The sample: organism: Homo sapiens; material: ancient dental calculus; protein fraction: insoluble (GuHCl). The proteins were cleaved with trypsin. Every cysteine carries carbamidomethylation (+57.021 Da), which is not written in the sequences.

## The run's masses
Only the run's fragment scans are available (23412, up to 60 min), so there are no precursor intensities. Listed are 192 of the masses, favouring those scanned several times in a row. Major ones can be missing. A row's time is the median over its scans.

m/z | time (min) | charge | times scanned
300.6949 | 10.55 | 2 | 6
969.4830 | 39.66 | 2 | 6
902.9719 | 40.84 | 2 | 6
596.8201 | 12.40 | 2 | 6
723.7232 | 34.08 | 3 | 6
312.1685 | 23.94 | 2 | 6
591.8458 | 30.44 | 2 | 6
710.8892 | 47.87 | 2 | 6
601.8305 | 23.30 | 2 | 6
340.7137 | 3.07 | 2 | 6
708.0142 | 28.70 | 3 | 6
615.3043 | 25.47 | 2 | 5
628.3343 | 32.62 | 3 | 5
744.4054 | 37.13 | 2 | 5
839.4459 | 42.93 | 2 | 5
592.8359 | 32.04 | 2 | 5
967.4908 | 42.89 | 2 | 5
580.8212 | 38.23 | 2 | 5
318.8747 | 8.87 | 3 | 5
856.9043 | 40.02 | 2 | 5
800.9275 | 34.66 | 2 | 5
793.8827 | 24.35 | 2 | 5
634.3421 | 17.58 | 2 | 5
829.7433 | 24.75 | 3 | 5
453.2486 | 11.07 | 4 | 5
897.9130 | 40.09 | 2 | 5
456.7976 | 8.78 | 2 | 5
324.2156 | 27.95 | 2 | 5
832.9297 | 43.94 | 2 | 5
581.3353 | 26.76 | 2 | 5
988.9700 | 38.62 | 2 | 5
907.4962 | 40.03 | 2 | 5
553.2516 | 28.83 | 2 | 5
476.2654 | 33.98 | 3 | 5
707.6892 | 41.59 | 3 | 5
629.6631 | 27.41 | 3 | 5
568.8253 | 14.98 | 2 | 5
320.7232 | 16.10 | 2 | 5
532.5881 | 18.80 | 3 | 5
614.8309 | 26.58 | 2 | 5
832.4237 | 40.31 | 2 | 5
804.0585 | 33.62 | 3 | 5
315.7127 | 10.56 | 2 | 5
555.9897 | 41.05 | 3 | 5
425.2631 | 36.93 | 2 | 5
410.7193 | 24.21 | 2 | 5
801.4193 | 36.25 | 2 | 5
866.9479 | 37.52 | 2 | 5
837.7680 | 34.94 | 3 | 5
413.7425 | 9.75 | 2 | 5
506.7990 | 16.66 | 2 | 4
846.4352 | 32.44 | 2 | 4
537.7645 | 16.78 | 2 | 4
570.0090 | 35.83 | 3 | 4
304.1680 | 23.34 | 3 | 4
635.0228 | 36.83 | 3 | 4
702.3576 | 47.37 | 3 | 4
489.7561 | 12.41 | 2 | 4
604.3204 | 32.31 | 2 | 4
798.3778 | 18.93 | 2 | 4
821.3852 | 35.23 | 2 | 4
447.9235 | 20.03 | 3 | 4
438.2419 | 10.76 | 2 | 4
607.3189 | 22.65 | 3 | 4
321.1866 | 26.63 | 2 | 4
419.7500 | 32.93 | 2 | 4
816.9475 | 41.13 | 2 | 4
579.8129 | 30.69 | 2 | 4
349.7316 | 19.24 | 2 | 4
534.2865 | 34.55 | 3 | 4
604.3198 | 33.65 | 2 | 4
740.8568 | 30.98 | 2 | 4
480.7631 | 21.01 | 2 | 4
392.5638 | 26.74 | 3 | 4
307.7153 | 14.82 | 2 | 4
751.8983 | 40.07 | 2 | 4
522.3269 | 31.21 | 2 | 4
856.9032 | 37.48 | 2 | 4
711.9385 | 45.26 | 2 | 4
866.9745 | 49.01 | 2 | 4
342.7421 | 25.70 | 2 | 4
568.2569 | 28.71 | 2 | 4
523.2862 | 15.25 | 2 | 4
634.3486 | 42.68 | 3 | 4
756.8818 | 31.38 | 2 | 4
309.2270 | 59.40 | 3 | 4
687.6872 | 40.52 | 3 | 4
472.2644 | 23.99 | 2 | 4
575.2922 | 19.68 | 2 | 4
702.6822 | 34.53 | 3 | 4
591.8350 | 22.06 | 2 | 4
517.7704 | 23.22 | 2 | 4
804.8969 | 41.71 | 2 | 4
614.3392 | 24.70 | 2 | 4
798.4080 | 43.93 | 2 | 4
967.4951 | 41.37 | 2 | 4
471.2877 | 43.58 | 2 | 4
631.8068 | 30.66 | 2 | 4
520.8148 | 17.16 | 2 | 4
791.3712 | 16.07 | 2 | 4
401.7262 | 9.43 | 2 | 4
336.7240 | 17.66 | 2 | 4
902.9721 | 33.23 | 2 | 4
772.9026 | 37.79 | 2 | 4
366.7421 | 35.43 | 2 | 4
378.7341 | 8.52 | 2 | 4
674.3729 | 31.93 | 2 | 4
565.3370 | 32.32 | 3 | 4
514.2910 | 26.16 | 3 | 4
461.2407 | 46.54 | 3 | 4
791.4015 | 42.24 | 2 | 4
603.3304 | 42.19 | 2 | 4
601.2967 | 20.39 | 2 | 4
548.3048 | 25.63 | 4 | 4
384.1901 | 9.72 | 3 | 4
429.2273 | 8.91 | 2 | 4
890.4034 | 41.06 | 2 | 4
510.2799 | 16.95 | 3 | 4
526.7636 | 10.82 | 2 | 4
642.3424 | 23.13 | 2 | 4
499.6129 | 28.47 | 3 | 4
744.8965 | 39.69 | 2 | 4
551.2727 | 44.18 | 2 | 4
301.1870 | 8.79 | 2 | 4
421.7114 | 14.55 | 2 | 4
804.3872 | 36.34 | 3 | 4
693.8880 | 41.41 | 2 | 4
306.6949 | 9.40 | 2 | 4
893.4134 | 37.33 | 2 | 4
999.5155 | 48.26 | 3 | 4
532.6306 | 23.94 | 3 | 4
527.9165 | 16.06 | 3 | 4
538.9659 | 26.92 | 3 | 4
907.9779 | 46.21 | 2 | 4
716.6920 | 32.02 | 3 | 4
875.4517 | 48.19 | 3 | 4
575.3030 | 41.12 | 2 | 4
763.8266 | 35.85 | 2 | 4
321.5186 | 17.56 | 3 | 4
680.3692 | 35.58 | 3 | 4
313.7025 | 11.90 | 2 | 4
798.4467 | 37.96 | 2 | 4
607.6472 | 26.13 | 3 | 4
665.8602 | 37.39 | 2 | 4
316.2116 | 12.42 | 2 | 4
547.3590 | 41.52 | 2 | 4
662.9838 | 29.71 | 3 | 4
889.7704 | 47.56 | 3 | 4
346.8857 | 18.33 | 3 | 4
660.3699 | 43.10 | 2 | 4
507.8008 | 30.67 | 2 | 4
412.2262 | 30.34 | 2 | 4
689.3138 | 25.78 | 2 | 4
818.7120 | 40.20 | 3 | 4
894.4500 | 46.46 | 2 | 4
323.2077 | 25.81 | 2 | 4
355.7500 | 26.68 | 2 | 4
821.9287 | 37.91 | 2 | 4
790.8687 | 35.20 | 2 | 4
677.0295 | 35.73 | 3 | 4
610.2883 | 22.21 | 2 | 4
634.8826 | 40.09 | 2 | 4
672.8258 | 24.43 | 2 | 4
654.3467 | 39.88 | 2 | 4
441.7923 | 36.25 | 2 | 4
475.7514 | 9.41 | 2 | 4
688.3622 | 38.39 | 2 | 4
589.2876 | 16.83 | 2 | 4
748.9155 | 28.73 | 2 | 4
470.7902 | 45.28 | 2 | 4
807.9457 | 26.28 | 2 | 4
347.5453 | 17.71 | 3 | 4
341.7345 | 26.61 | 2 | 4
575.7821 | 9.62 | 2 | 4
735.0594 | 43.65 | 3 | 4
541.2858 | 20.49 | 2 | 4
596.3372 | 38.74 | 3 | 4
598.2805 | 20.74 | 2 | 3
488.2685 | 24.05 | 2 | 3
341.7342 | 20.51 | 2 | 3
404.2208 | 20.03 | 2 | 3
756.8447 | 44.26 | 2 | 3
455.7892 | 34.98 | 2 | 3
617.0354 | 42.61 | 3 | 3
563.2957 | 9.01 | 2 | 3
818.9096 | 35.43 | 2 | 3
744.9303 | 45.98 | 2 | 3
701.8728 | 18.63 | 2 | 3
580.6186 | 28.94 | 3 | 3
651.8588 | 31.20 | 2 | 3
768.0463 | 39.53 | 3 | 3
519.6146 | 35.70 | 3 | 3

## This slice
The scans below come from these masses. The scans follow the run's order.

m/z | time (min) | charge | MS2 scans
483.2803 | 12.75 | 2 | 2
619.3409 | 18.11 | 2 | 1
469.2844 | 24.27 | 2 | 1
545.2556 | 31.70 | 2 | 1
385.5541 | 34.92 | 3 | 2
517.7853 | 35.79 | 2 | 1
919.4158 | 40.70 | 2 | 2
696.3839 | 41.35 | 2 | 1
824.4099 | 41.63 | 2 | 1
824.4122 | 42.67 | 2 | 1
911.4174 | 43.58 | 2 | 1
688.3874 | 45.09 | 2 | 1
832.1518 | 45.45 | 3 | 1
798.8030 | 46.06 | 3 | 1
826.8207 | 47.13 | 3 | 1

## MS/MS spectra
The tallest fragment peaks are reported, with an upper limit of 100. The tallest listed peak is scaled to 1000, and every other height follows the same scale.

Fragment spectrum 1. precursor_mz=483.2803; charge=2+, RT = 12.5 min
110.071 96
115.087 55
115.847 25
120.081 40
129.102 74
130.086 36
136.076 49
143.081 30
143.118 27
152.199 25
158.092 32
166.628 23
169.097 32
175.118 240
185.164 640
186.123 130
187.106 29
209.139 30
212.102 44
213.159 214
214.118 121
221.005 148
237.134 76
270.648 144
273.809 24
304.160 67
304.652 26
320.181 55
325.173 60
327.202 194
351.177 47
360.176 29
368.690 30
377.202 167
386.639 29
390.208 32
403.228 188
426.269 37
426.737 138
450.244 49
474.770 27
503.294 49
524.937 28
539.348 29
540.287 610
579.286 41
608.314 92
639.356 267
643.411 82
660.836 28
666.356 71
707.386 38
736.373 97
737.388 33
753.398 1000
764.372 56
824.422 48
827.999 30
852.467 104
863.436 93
Peaks accounted for:
y1 +R: 175.118
y2 +Q(deam): 304.160
y3 +V: 403.228
y4 +H: 540.287
y4²⁺: 270.648
y5 +V: 639.356
y5²⁺: 320.181
y6 +N: 753.398
y6²⁺: 377.202
y7 +V: 852.467
y7²⁺: 426.737
b2 +LV: 213.159
b3 +N: 327.202
b4 +V: 426.269
y1-NH3: 158.092
y6-NH3: 736.373
y6-NH3²⁺: 368.690
a2: 185.164
prec-NH3²⁺: 474.770
int(VN-CO): 186.123
int(VH-CO): 209.139
int(VN): 214.118
int(VH): 237.134
int(NVH): 351.177
int(VNVH): 450.244
imm. H: 110.071
Interpretation: LVNVHVQ(deam)R
Conf.: high

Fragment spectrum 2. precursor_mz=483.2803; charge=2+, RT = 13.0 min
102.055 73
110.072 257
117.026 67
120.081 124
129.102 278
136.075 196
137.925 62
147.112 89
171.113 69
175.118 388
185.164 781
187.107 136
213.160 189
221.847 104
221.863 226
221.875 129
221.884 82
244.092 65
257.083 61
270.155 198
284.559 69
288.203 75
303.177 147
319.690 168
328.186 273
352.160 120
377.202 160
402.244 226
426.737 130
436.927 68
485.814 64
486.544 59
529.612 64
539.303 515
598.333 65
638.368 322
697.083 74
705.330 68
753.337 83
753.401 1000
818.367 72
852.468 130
The same precursor as scan 1. A modification may sit on another residue here, which would move the fragments between the two sites. The peaks in common include scan 1's b2, y1, y6, y6²⁺, y7 and y7²⁺.
Peaks accounted for:
y1 +R: 175.118
y2 +Q: 303.177
y3 +V: 402.244
y4 +H: 539.303
y4²⁺: 270.155
y5 +V: 638.368
y5²⁺: 319.690
y6 +N(deam): 753.401
y6²⁺: 377.202
y7 +V: 852.468
y7²⁺: 426.737
b2 +LV: 213.160
b3 +N(deam): 328.186
a2: 185.164
int(N(deam)VH): 352.160
imm. H: 110.072
Interpretation: LVN(deam)VHVQR
Conf.: high

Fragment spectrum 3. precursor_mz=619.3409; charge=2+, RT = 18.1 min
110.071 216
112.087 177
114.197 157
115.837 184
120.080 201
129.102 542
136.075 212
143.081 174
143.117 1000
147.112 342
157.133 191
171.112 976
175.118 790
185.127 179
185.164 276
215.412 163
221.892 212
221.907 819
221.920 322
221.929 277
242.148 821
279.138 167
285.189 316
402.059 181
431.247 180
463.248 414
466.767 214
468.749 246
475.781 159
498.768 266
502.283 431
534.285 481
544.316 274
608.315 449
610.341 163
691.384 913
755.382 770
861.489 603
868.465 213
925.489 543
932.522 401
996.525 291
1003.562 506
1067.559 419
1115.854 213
Peaks accounted for:
y1 +R: 175.118
y5: 608.315
y6 +F: 755.382
y7 +I: 868.465
y8 +G: 925.489
y8²⁺: 463.248
y9 +A: 996.525
y9²⁺: 498.768
y10 +A: 1067.559
y10²⁺: 534.285
b2 +AV: 171.112
b3 +A: 242.148
y5-CH4SO: 544.316
y6-CH4SO: 691.384
y8-CH4SO: 861.489
y8-CH4SO²⁺: 431.247
y9-CH4SO: 932.522
y9-CH4SO²⁺: 466.767
y10-CH4SO: 1003.562
y10-CH4SO²⁺: 502.283
a2: 143.117
int(AA): 143.081
imm. R-NH3: 112.087
imm. F: 120.080
Interpretation: AVAAGIFGTKM(ox)R
Conf.: high

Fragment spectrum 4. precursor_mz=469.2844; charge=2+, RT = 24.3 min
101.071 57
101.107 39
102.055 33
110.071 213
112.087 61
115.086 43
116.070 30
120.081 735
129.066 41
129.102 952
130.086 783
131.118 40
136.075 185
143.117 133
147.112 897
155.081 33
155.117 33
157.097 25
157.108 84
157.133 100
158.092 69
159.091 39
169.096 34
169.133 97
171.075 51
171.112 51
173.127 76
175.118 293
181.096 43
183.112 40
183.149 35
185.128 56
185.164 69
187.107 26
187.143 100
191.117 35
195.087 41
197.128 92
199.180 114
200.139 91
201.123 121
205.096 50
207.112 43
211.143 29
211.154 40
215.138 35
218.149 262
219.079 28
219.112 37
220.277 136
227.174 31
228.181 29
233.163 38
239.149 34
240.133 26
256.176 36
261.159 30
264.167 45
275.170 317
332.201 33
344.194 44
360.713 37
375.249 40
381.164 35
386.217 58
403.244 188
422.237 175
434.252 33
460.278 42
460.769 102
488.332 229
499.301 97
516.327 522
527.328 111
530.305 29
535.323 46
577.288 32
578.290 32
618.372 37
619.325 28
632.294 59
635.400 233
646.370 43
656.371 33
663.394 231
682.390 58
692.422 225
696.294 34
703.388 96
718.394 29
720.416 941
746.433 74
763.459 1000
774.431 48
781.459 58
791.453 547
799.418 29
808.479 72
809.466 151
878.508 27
Peaks accounted for:
y1 +K: 147.112
y2 +A: 218.149
y3 +G: 275.170
y4 +F: 422.237
y5 +I: 535.323
y6 +F: 682.390
y7 +V: 781.459
b2 +RV: 256.176
b3 +F: 403.244
b4 +I: 516.327
b5 +F: 663.394
b5²⁺: 332.201
b6 +G: 720.416
b6²⁺: 360.713
b7 +A: 791.453
y1-H2O: 129.102
y1-NH3: 130.086
y2-H2O: 200.139
y2-NH3: 201.123
b2-NH3: 239.149
b3-NH3: 386.217
b4-NH3: 499.301
b5-NH3: 646.370
b6-NH3: 703.388
b7-NH3: 774.431
a2: 228.181
a3: 375.249
a4: 488.332
a5: 635.400
a6: 692.422
a7: 763.459
prec-H2O²⁺: 460.278
prec-NH3²⁺: 460.769
int(GA-CO): 101.071
int(GA): 129.066
int(FG): 205.096
int(FI-CO): 233.163
int(FI): 261.159
imm. K: 101.107
imm. R-NH3: 112.087
imm. F: 120.081
Interpretation: RVFIFGAK
Conf.: high

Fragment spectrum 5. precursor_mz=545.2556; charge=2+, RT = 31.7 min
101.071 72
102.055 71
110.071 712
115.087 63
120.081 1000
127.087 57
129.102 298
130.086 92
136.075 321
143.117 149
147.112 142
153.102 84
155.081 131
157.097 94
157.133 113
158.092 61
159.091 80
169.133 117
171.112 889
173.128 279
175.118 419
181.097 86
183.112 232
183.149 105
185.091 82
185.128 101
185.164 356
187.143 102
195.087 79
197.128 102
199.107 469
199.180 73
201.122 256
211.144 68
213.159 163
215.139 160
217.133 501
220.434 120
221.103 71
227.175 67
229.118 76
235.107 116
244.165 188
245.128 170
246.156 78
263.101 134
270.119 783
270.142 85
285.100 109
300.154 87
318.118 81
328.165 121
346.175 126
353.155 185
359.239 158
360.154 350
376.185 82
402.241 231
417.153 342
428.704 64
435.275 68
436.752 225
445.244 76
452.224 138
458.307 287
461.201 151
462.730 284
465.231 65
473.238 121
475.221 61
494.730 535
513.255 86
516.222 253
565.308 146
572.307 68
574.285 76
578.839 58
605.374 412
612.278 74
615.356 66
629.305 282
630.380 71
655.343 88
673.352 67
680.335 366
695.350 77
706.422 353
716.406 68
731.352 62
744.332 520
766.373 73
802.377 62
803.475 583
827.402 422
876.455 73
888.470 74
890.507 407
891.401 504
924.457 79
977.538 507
Peaks accounted for:
y3 +HGG: 270.119
y4 +M(ox): 417.153
y5 +V: 516.222
y6 +L: 629.305
y7 +D: 744.332
y8 +F: 891.401
y9²⁺ +P: 494.730
b2 +TP: 199.107
b3 +F: 346.175
b4 +D: 461.201
b5 +L: 574.285
b6 +V: 673.352
y4-CH4SO: 353.155
y5-CH4SO: 452.224
y6-CH4SO: 565.308
y7-CH4SO: 680.335
y8-CH4SO: 827.402
y9-CH4SO: 924.457
y9-CH4SO²⁺: 462.730
b2-H2O: 181.097
b3-H2O: 328.165
b6-H2O: 655.343
b7-H2O: 802.377
a2: 171.112
prec-CH4SO²⁺: 513.255
int(PFD): 360.154
int(FDL): 376.185
int(PFDL): 473.238
int(DLVM(ox)): 475.221
int(PFDLV): 572.307
imm. H: 110.071
imm. F: 120.081
Interpretation: TPFDLVM(ox)HGG
Conf.: high

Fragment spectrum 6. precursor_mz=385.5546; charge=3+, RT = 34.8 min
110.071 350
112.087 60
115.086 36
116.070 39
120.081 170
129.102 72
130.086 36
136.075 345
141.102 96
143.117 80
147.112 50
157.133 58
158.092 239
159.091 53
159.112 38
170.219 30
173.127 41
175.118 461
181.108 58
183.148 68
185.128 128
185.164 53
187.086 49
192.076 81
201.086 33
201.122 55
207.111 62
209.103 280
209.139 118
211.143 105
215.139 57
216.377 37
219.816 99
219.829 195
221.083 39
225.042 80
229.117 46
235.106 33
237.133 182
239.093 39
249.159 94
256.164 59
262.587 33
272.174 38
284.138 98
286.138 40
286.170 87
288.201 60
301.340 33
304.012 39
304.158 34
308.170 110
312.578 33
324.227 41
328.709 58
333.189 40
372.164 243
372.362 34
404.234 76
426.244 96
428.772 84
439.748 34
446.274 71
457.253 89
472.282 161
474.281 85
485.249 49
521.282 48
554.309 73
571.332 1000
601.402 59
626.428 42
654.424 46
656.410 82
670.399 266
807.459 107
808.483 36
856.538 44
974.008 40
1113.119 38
Peaks accounted for:
y1 +R: 175.118
y2 +L: 288.201
y3 +W: 474.281
y4 +P: 571.332
y4²⁺: 286.170
y5 +V: 670.399
y6 +H: 807.459
y6²⁺: 404.234
y7²⁺ +A: 439.748
y8²⁺ +Y: 521.282
b4: 485.249
y1-NH3: 158.092
y3-NH3: 457.253
y4-NH3: 554.309
a2: 249.159
int(AH-CO): 181.108
int(YA-CO): 207.111
int(AH): 209.103
int(HV-CO): 209.139
int(YA): 235.106
int(HV): 237.133
int(PW): 284.138
int(AHV): 308.170
int(YAH): 372.164
imm. H: 110.071
imm. R-NH3: 112.087
imm. Y: 136.075
imm. W: 159.091
Interpretation: LYAHVPWLR
Conf.: high

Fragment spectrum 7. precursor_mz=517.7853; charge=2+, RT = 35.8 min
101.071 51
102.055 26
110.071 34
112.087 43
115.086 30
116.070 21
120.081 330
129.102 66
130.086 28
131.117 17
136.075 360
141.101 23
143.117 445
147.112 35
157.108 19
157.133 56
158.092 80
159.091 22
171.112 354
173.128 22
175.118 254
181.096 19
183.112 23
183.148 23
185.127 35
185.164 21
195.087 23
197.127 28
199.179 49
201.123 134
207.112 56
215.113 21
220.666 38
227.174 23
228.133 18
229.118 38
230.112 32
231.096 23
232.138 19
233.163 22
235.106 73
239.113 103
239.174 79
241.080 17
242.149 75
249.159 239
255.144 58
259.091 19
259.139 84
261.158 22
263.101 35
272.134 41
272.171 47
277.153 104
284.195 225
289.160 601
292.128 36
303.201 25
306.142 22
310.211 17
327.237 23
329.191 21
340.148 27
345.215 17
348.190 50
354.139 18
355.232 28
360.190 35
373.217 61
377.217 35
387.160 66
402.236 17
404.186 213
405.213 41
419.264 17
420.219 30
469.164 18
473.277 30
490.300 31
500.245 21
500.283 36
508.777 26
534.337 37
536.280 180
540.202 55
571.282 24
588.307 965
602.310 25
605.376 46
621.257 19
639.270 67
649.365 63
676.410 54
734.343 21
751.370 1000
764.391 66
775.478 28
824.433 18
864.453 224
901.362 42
Peaks accounted for:
y1 +R: 175.118
y2 +G: 232.138
y3 +G: 289.160
y4 +N(deam): 404.186
y5²⁺ +I: 259.139
y6 +A: 588.307
y7 +Y: 751.370
y8 +L: 864.453
b2 +GL: 171.112
b3 +L: 284.195
y1-H2O: 157.108
y1-NH3: 158.092
y2-NH3: 215.113
y3-NH3: 272.134
y4-NH3: 387.160
y5-NH3: 500.245
y6-NH3: 571.282
y7-NH3: 734.343
b5-H2O: 500.283
a2: 143.117
prec-H2O²⁺: 508.777
int(AI-CO): 157.133
int(AI): 185.127
int(LL-CO): 199.179
int(IN(deam)-CO): 201.123
int(YA-CO): 207.112
int(LL): 227.174
int(IN(deam)): 229.118
int(YA): 235.106
int(LY-CO): 249.159
int(LY): 277.153
int(LYA): 348.190
imm. R-NH3: 112.087
imm. Y: 136.075
Interpretation: GLLYAIN(deam)GGR
Conf.: high

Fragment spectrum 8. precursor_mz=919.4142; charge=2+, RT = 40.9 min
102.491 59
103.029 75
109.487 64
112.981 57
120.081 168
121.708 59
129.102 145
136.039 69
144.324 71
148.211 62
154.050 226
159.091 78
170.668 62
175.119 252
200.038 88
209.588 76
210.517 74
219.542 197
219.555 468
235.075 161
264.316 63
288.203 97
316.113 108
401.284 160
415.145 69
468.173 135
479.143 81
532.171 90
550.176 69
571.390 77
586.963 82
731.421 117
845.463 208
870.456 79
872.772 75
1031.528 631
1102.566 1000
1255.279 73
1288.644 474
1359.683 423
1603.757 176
Peaks accounted for:
y1 +R: 175.119
y2 +L: 288.203
y3 +L: 401.284
y5 +GL: 571.390
y6 +C: 731.421
y7 +N: 845.463
y9 +GE: 1031.528
y10 +A: 1102.566
y11 +W: 1288.644
y12 +A: 1359.683
y14 +DE: 1603.757
b2 +SM(ox): 235.075
b4 +DE: 479.143
b5 +A: 550.176
b4-CH4SO: 415.145
b5-H2O: 532.171
int(DEA): 316.113
imm. W: 159.091
Interpretation: SM(ox)DEAWAGENCGLLLR
Conf.: high

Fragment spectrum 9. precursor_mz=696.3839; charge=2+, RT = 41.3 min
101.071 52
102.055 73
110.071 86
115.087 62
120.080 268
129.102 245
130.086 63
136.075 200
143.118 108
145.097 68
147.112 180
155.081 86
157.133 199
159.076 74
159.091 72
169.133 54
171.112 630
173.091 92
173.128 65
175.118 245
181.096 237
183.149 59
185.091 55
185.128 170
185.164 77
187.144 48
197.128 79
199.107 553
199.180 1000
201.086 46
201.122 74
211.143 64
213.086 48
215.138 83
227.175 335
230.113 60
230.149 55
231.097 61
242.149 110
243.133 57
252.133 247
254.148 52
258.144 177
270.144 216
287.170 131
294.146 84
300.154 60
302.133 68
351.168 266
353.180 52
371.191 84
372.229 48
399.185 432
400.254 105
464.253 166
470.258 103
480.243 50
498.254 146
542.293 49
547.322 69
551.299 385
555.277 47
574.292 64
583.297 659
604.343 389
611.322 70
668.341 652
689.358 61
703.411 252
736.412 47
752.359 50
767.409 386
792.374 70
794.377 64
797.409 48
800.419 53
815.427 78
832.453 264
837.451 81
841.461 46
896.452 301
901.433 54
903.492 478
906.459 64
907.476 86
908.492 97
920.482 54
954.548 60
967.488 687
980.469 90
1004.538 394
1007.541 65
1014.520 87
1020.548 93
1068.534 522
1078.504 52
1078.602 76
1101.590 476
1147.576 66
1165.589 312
Peaks accounted for:
y1 +K: 147.112
y2 +M(ox): 294.146
y3 +G: 351.168
y4 +L: 464.253
y5 +F: 611.322
y6 +G: 668.341
y7 +V: 767.409
y8 +E: 896.452
y9 +A: 967.488
y10 +T: 1068.534
y11 +P: 1165.589
y11²⁺: 583.297
b2 +LL: 227.175
y1-H2O: 129.102
y1-NH3: 130.086
y2-CH4SO: 230.149
y3-CH4SO: 287.170
y4-CH4SO: 400.254
y5-CH4SO: 547.322
y6-CH4SO: 604.343
y7-CH4SO: 703.411
y8-CH4SO: 832.453
y9-CH4SO: 903.492
y10-CH4SO: 1004.538
y11-CH4SO: 1101.590
y11-H2O: 1147.576
y11-CH4SO²⁺: 551.299
y11-H2O²⁺: 574.292
a2: 199.180
int(PTA-H2O): 252.133
int(PTA): 270.144
int(AEV): 300.154
int(TAE): 302.133
int(PTAE): 399.185
int(PTAEV): 498.254
int(PTAEVG): 555.277
imm. E: 102.055
imm. F: 120.080
Interpretation: LLPTAEVGFLGM(ox)K
Conf.: high

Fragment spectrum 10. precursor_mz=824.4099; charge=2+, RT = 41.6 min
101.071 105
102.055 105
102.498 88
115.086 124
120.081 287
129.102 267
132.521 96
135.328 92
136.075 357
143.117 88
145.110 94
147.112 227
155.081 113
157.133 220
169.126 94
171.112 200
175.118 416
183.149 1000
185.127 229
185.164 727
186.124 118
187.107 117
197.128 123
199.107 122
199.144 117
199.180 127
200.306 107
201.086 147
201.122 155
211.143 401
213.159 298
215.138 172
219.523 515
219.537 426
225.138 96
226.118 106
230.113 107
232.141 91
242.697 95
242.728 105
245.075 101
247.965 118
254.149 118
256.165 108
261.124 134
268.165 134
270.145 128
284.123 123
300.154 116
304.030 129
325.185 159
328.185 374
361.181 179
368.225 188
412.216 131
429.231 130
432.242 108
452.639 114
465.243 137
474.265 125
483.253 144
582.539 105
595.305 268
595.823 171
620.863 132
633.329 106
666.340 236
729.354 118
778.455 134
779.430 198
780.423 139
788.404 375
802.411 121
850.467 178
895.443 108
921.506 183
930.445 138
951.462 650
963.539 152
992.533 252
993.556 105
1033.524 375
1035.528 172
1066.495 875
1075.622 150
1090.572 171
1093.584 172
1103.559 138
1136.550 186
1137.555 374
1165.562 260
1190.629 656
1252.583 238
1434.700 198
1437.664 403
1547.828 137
Peaks accounted for:
y1 +R: 175.118
y3 +GE: 361.181
y4 +I: 474.265
y7 +WGA: 788.404
y8 +Y: 951.462
y9 +D: 1066.495
y10 +V: 1165.562
y11 +S: 1252.583
y14 +GGA: 1437.664
b2 +PL: 211.143
b3 +G: 268.165
b4 +G: 325.185
b6 +AS: 483.253
b6-H2O: 465.243
a2: 183.149
int(IGE): 300.154
imm. E: 102.055
imm. Y: 136.075
Interpretation: PLGGASVDYWGAIGER
Conf.: high

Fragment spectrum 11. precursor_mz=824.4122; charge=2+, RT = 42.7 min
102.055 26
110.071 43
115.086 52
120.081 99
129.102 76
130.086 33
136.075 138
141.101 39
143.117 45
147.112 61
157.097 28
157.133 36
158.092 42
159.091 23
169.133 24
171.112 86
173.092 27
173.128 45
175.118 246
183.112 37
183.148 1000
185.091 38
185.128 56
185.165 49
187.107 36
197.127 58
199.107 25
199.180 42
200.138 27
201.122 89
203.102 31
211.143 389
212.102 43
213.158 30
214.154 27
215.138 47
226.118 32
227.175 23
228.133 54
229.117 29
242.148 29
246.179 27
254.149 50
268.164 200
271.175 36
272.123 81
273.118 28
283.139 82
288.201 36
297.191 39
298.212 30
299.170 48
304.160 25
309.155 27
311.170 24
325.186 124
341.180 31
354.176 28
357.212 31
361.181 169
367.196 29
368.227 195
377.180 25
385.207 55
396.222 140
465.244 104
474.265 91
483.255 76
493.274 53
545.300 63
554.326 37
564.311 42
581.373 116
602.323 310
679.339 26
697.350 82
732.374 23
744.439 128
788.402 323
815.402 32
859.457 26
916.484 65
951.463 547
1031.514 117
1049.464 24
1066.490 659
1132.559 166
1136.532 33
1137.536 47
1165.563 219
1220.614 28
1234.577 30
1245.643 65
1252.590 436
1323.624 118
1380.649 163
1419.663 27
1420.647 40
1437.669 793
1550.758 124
Same precursor as scan 10. The peaks in common include that scan's y3, y4, y7, y8, y9, y10, y11 and y14.
Peaks accounted for:
y1 +R: 175.118
y2 +E: 304.160
y3 +G: 361.181
y4 +I: 474.265
y5 +A: 545.300
y6 +G: 602.323
y7 +W: 788.402
y8 +Y: 951.463
y9 +D: 1066.490
y10 +V: 1165.563
y11 +S: 1252.590
y12 +A: 1323.624
y13 +G: 1380.649
y14 +G: 1437.669
y15 +L: 1550.758
b2 +PL: 211.143
b3 +G: 268.164
b4 +G: 325.186
b5 +A: 396.222
b6 +S: 483.255
b8 +VD: 697.350
y1-NH3: 158.092
y9-NH3: 1049.464
y11-H2O: 1234.577
y14-H2O: 1419.663
y14-NH3: 1420.647
b6-H2O: 465.244
b7-H2O: 564.311
b8-H2O: 679.339
a2: 183.148
a4: 297.191
a5: 368.227
prec-H2O²⁺: 815.402
int(LG-CO): 143.117
int(AI-CO): 157.133
int(LG): 171.112
int(AI): 185.128
int(SV): 187.107
int(LGG): 228.133
int(GAI): 242.148
int(GGAS): 273.118
int(LGGA): 299.170
imm. E: 102.055
imm. Y: 136.075
imm. W: 159.091
Interpretation: PLGGASVDYWGAIGER
Conf.: high

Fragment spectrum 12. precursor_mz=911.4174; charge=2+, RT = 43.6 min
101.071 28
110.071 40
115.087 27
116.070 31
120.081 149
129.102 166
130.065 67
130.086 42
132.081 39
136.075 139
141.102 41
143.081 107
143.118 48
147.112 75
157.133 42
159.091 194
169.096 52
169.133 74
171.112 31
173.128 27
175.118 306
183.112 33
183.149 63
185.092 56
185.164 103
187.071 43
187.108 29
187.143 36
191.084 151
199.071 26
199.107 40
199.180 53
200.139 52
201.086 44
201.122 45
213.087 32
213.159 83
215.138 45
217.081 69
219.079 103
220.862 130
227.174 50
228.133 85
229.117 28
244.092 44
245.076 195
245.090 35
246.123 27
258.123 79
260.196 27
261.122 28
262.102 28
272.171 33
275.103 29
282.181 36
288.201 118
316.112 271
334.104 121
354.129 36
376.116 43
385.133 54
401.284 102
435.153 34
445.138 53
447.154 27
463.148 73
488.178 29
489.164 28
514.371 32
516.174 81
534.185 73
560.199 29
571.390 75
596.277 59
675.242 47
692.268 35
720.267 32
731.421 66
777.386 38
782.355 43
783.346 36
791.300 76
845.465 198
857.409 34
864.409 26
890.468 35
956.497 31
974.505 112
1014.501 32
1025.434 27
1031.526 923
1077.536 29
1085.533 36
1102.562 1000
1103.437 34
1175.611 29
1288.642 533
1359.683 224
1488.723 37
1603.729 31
Relative to scan 8, the neutral mass is about 15.99 Da lighter. Recurring here: that scan's y3, y5, y6, y7, y9, y10, y11 and y12. Shifted by that mass: scan 8's b2 to 219.079, b4 to 463.148, b5 to 534.185.
Peaks accounted for:
y1 +R: 175.118
y2 +L: 288.201
y3 +L: 401.284
y4 +L: 514.371
y5 +G: 571.390
y6 +C: 731.421
y7 +N: 845.465
y8 +E: 974.505
y9 +G: 1031.526
y10 +A: 1102.562
y11 +W: 1288.642
y12 +A: 1359.683
y13 +E: 1488.723
b2 +SM: 219.079
b3 +D: 334.104
b4 +E: 463.148
b5 +A: 534.185
b6 +W: 720.267
b7 +A: 791.300
y8-H2O: 956.497
y9-NH3: 1014.501
y10-NH3: 1085.533
b4-H2O: 445.138
b5-H2O: 516.174
a2: 191.084
a4: 435.153
a6: 692.268
int(GL-CO): 143.118
int(GL): 171.112
int(GE): 187.071
int(LL-CO): 199.180
int(EA): 201.086
int(DE-CO): 217.081
int(LL): 227.174
int(EN): 244.092
int(DE): 245.076
int(AW): 258.123
int(DEA): 316.112
int(MDE): 376.116
int(MDEA): 447.154
imm. W: 159.091
Interpretation: SMDEAWAGENCGLLLR
Conf.: high

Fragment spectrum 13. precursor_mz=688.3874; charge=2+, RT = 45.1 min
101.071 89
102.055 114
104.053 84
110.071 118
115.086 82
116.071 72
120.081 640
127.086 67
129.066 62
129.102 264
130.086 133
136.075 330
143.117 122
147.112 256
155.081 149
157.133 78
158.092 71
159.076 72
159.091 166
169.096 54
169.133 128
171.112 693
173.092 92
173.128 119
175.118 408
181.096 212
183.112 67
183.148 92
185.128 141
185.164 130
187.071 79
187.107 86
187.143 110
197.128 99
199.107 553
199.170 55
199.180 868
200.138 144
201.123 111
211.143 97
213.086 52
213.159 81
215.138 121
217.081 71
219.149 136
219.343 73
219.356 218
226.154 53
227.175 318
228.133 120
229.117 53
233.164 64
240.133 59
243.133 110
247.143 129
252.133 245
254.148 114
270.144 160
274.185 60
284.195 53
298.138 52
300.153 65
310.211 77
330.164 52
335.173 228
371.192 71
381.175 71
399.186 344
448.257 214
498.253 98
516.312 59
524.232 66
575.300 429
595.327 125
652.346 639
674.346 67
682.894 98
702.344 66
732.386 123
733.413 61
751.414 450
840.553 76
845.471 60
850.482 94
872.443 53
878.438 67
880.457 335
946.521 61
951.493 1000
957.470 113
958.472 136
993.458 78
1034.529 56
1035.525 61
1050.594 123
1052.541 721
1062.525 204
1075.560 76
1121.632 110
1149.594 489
Against scan 9, the neutral mass is about 15.99 Da lighter. The peaks in common include scan 9's b2 and y1. Shifted by that mass: scan 9's y3 to 335.173, y4 to 448.257, y5 to 595.327, y6 to 652.346, y7 to 751.414.
Peaks accounted for:
y1 +K: 147.112
y3 +GM: 335.173
y4 +L: 448.257
y5 +F: 595.327
y6 +G: 652.346
y7 +V: 751.414
y8 +E: 880.457
y9 +A: 951.493
y10 +T: 1052.541
y11 +P: 1149.594
y11²⁺: 575.300
b2 +LL: 227.175
y1-H2O: 129.102
y1-NH3: 130.086
y10-H2O: 1034.529
a2: 199.180
int(LG-CO): 143.117
int(TA-H2O): 155.081
int(LG): 171.112
int(TA): 173.092
int(PT-H2O): 181.096
int(LP-CO): 183.148
int(PT): 199.107
int(EV-CO): 201.123
int(LP): 211.143
int(EV): 229.117
int(PTA-H2O): 252.133
int(PTA): 270.144
int(AEV): 300.153
int(PTAE): 399.186
int(PTAEV): 498.253
imm. E: 102.055
imm. M: 104.053
imm. F: 120.081
y10-H2O M+1: 1035.525
Interpretation: LLPTAEVGFLGMK
Conf.: high

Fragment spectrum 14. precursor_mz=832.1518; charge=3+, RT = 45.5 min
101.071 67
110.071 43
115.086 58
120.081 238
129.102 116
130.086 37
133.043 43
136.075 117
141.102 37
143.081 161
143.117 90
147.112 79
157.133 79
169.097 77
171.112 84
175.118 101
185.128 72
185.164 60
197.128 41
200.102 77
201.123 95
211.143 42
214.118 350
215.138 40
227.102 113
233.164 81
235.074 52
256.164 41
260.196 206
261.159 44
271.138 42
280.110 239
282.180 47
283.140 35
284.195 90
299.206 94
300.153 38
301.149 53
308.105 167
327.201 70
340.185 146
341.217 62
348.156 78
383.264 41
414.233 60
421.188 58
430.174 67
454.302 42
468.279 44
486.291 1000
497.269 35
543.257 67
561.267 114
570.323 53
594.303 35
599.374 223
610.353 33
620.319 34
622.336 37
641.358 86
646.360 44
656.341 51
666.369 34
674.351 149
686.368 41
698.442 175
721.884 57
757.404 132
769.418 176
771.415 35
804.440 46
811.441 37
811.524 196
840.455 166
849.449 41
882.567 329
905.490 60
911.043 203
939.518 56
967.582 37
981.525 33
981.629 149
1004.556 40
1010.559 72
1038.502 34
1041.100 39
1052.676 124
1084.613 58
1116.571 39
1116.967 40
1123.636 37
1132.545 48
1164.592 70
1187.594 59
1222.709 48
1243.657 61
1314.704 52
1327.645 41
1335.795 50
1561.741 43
Peaks accounted for:
y1 +K: 147.112
y2 +L: 260.196
y4 +PE: 486.291
y5 +I: 599.374
y6 +V: 698.442
y7 +L: 811.524
y8 +A: 882.567
y9 +V: 981.629
y10 +A: 1052.676
y18²⁺: 911.043
y19²⁺ +I: 967.582
y20²⁺ +M(ox): 1041.100
y21²⁺ +S: 1084.613
b2 +AA: 143.081
b3 +A: 214.118
b4 +L: 327.201
b5 +S: 414.233
b6 +M(ox): 561.267
b7 +I: 674.351
b13: 1243.657
b13²⁺: 622.336
b14 +A: 1314.704
b15²⁺ +Q: 721.884
b16²⁺ +A: 757.404
y1-H2O: 129.102
y1-NH3: 130.086
y4-H2O: 468.279
b6-CH4SO: 497.269
b6-H2O: 543.257
b7-CH4SO: 610.353
b7-H2O: 656.341
b20-H2O²⁺: 939.518
a2: 115.086
a4: 299.206
a7: 646.360
int(AV-CO): 143.117
int(AL-CO): 157.133
int(AV): 171.112
int(AL): 185.128
int(AQ): 200.102
int(LS): 201.123
int(IP): 211.143
int(PE): 227.102
int(SM(ox)): 235.074
int(AAL): 256.164
int(AAQ): 271.138
int(VAL): 284.195
int(TGAA): 301.149
int(IPE): 340.185
int(PTK(me)): 341.217
int(LSM(ox)): 348.156
int(VALV): 383.264
int(IPTK(me)): 454.302
int(PTK(me)TGA): 570.323
imm. Q: 101.071
Interpretation: AAALSM(ox)IPTK(me)TGAAQAVALVIPELK
Conf.: medium

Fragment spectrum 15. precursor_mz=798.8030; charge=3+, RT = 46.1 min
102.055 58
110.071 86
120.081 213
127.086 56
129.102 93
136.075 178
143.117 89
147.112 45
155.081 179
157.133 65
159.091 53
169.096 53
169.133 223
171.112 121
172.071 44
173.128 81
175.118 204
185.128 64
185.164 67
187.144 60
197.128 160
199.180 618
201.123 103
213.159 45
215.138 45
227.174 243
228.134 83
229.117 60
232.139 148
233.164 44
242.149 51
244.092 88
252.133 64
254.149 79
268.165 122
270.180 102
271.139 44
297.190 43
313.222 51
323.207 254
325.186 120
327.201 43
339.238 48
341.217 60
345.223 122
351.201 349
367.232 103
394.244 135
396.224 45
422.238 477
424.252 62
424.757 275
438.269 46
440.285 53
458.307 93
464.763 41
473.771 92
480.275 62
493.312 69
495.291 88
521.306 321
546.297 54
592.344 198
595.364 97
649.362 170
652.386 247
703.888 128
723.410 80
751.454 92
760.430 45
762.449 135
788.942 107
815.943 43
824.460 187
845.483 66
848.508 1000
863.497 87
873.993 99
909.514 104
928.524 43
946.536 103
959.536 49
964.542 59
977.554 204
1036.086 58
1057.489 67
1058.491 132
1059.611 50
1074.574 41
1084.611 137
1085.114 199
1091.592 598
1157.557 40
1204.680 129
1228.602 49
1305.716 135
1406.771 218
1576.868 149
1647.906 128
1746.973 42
Peaks accounted for:
y1 +R: 175.118
y2 +G: 232.139
y3 +L: 345.223
y4 +L: 458.307
y5 +H: 595.364
y6 +G: 652.386
y7 +V: 751.454
y8 +P: 848.508
y8²⁺: 424.757
y9 +E: 977.554
y10 +N: 1091.592
y10²⁺: 546.297
y11 +I: 1204.680
y12 +T: 1305.716
y13 +T: 1406.771
y13²⁺: 703.888
y14²⁺ +I: 760.430
y15 +G: 1576.868
y15²⁺: 788.942
y16 +A: 1647.906
y16²⁺: 824.460
y17 +V: 1746.973
y17²⁺: 873.993
y18²⁺ +A: 909.514
y21²⁺ +GPV: 1036.086
y22²⁺ +P: 1084.611
y22³⁺: 723.410
b2 +II: 227.174
y9-H2O: 959.536
y9-H2O²⁺: 480.275
y10-NH3: 1074.574
y16-NH3²⁺: 815.943
a2: 199.180
int(PG-CO): 127.086
int(VA-CO): 143.117
int(PG): 155.081
int(PV-CO): 169.133
int(VA): 171.112
int(IT-CO): 187.144
int(PV): 197.128
int(IT): 215.138
int(IN): 228.134
int(AVA): 242.149
int(NE): 244.092
int(PGP): 252.133
int(GPV): 254.149
int(IPG): 268.165
int(VAV): 270.180
int(GPVA): 325.186
int(VAVA): 341.217
int(PGPV): 351.201
int(PVAV): 367.232
int(PGPVA): 422.238
int(PVAVA): 438.269
int(PVAVAG): 495.291
int(PGPVAV): 521.306
imm. E: 102.055
imm. H: 110.071
y22²⁺ M+1: 1085.114
Interpretation: IIPGPVAVAGITTINEPVGHLLGR
Conf.: high

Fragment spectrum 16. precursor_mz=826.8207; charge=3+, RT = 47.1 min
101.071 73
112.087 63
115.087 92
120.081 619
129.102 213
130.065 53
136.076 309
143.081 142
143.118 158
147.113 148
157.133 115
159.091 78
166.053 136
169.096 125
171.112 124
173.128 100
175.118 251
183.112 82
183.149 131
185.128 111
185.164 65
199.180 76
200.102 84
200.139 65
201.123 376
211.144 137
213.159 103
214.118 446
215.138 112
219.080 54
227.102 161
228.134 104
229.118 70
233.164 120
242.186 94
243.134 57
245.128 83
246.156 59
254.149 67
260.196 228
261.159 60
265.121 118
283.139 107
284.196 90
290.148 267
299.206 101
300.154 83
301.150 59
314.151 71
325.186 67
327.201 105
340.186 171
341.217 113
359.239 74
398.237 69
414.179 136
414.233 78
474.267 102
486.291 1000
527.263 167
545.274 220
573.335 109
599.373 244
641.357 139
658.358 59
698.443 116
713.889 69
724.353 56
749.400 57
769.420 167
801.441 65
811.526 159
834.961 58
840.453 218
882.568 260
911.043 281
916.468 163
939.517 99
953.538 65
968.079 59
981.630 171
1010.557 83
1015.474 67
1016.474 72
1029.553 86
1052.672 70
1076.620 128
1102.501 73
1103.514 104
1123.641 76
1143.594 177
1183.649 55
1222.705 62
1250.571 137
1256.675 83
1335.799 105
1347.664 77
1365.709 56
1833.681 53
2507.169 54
Peaks accounted for:
y1 +K: 147.113
y2 +L: 260.196
y4 +PE: 486.291
y5 +I: 599.373
y6 +V: 698.443
y7 +L: 811.526
y8 +A: 882.568
y9 +V: 981.630
y10 +A: 1052.672
y18²⁺: 911.043
y21²⁺ +SMI: 1076.620
b2 +AA: 143.081
b3 +A: 214.118
b4 +L: 327.201
b5 +S: 414.233
b6 +M: 545.274
b7 +I: 658.358
b15²⁺: 713.889
b16²⁺ +A: 749.400
y1-H2O: 129.102
y2-H2O: 242.186
b6-H2O: 527.263
a2: 115.087
a4: 299.206
int(GAA): 200.102
int(VAL): 284.196
int(TGAA): 301.150
int(IPE): 340.186
int(PTK(me)): 341.217
imm. Q: 101.071
Interpretation: AAALSMIPTK(me)TGAAQAVALVIPELK
Conf.: medium

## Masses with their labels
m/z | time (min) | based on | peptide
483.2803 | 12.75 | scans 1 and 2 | LVN(deam)VHVQR
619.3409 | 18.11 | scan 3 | AVAAGIFGTKM(ox)R
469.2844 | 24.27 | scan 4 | RVFIFGAK
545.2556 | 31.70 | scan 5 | TPFDLVM(ox)HGG
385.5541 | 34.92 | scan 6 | LYAHVPWLR
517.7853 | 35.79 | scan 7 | GLLYAIN(deam)GGR
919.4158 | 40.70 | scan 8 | SM(ox)DEAWAGENCGLLLR
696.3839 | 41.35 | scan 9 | LLPTAEVGFLGM(ox)K
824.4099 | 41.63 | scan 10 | PLGGASVDYWGAIGER
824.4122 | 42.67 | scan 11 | PLGGASVDYWGAIGER
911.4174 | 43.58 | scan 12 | SMDEAWAGENCGLLLR
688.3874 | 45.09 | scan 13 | LLPTAEVGFLGMK
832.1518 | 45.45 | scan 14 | AAALSM(ox)IPTK(me)TGAAQAVALVIPELK (uncertain)
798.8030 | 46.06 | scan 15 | IIPGPVAVAGITTINEPVGHLLGR
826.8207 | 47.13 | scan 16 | AAALSMIPTK(me)TGAAQAVALVIPELK (uncertain)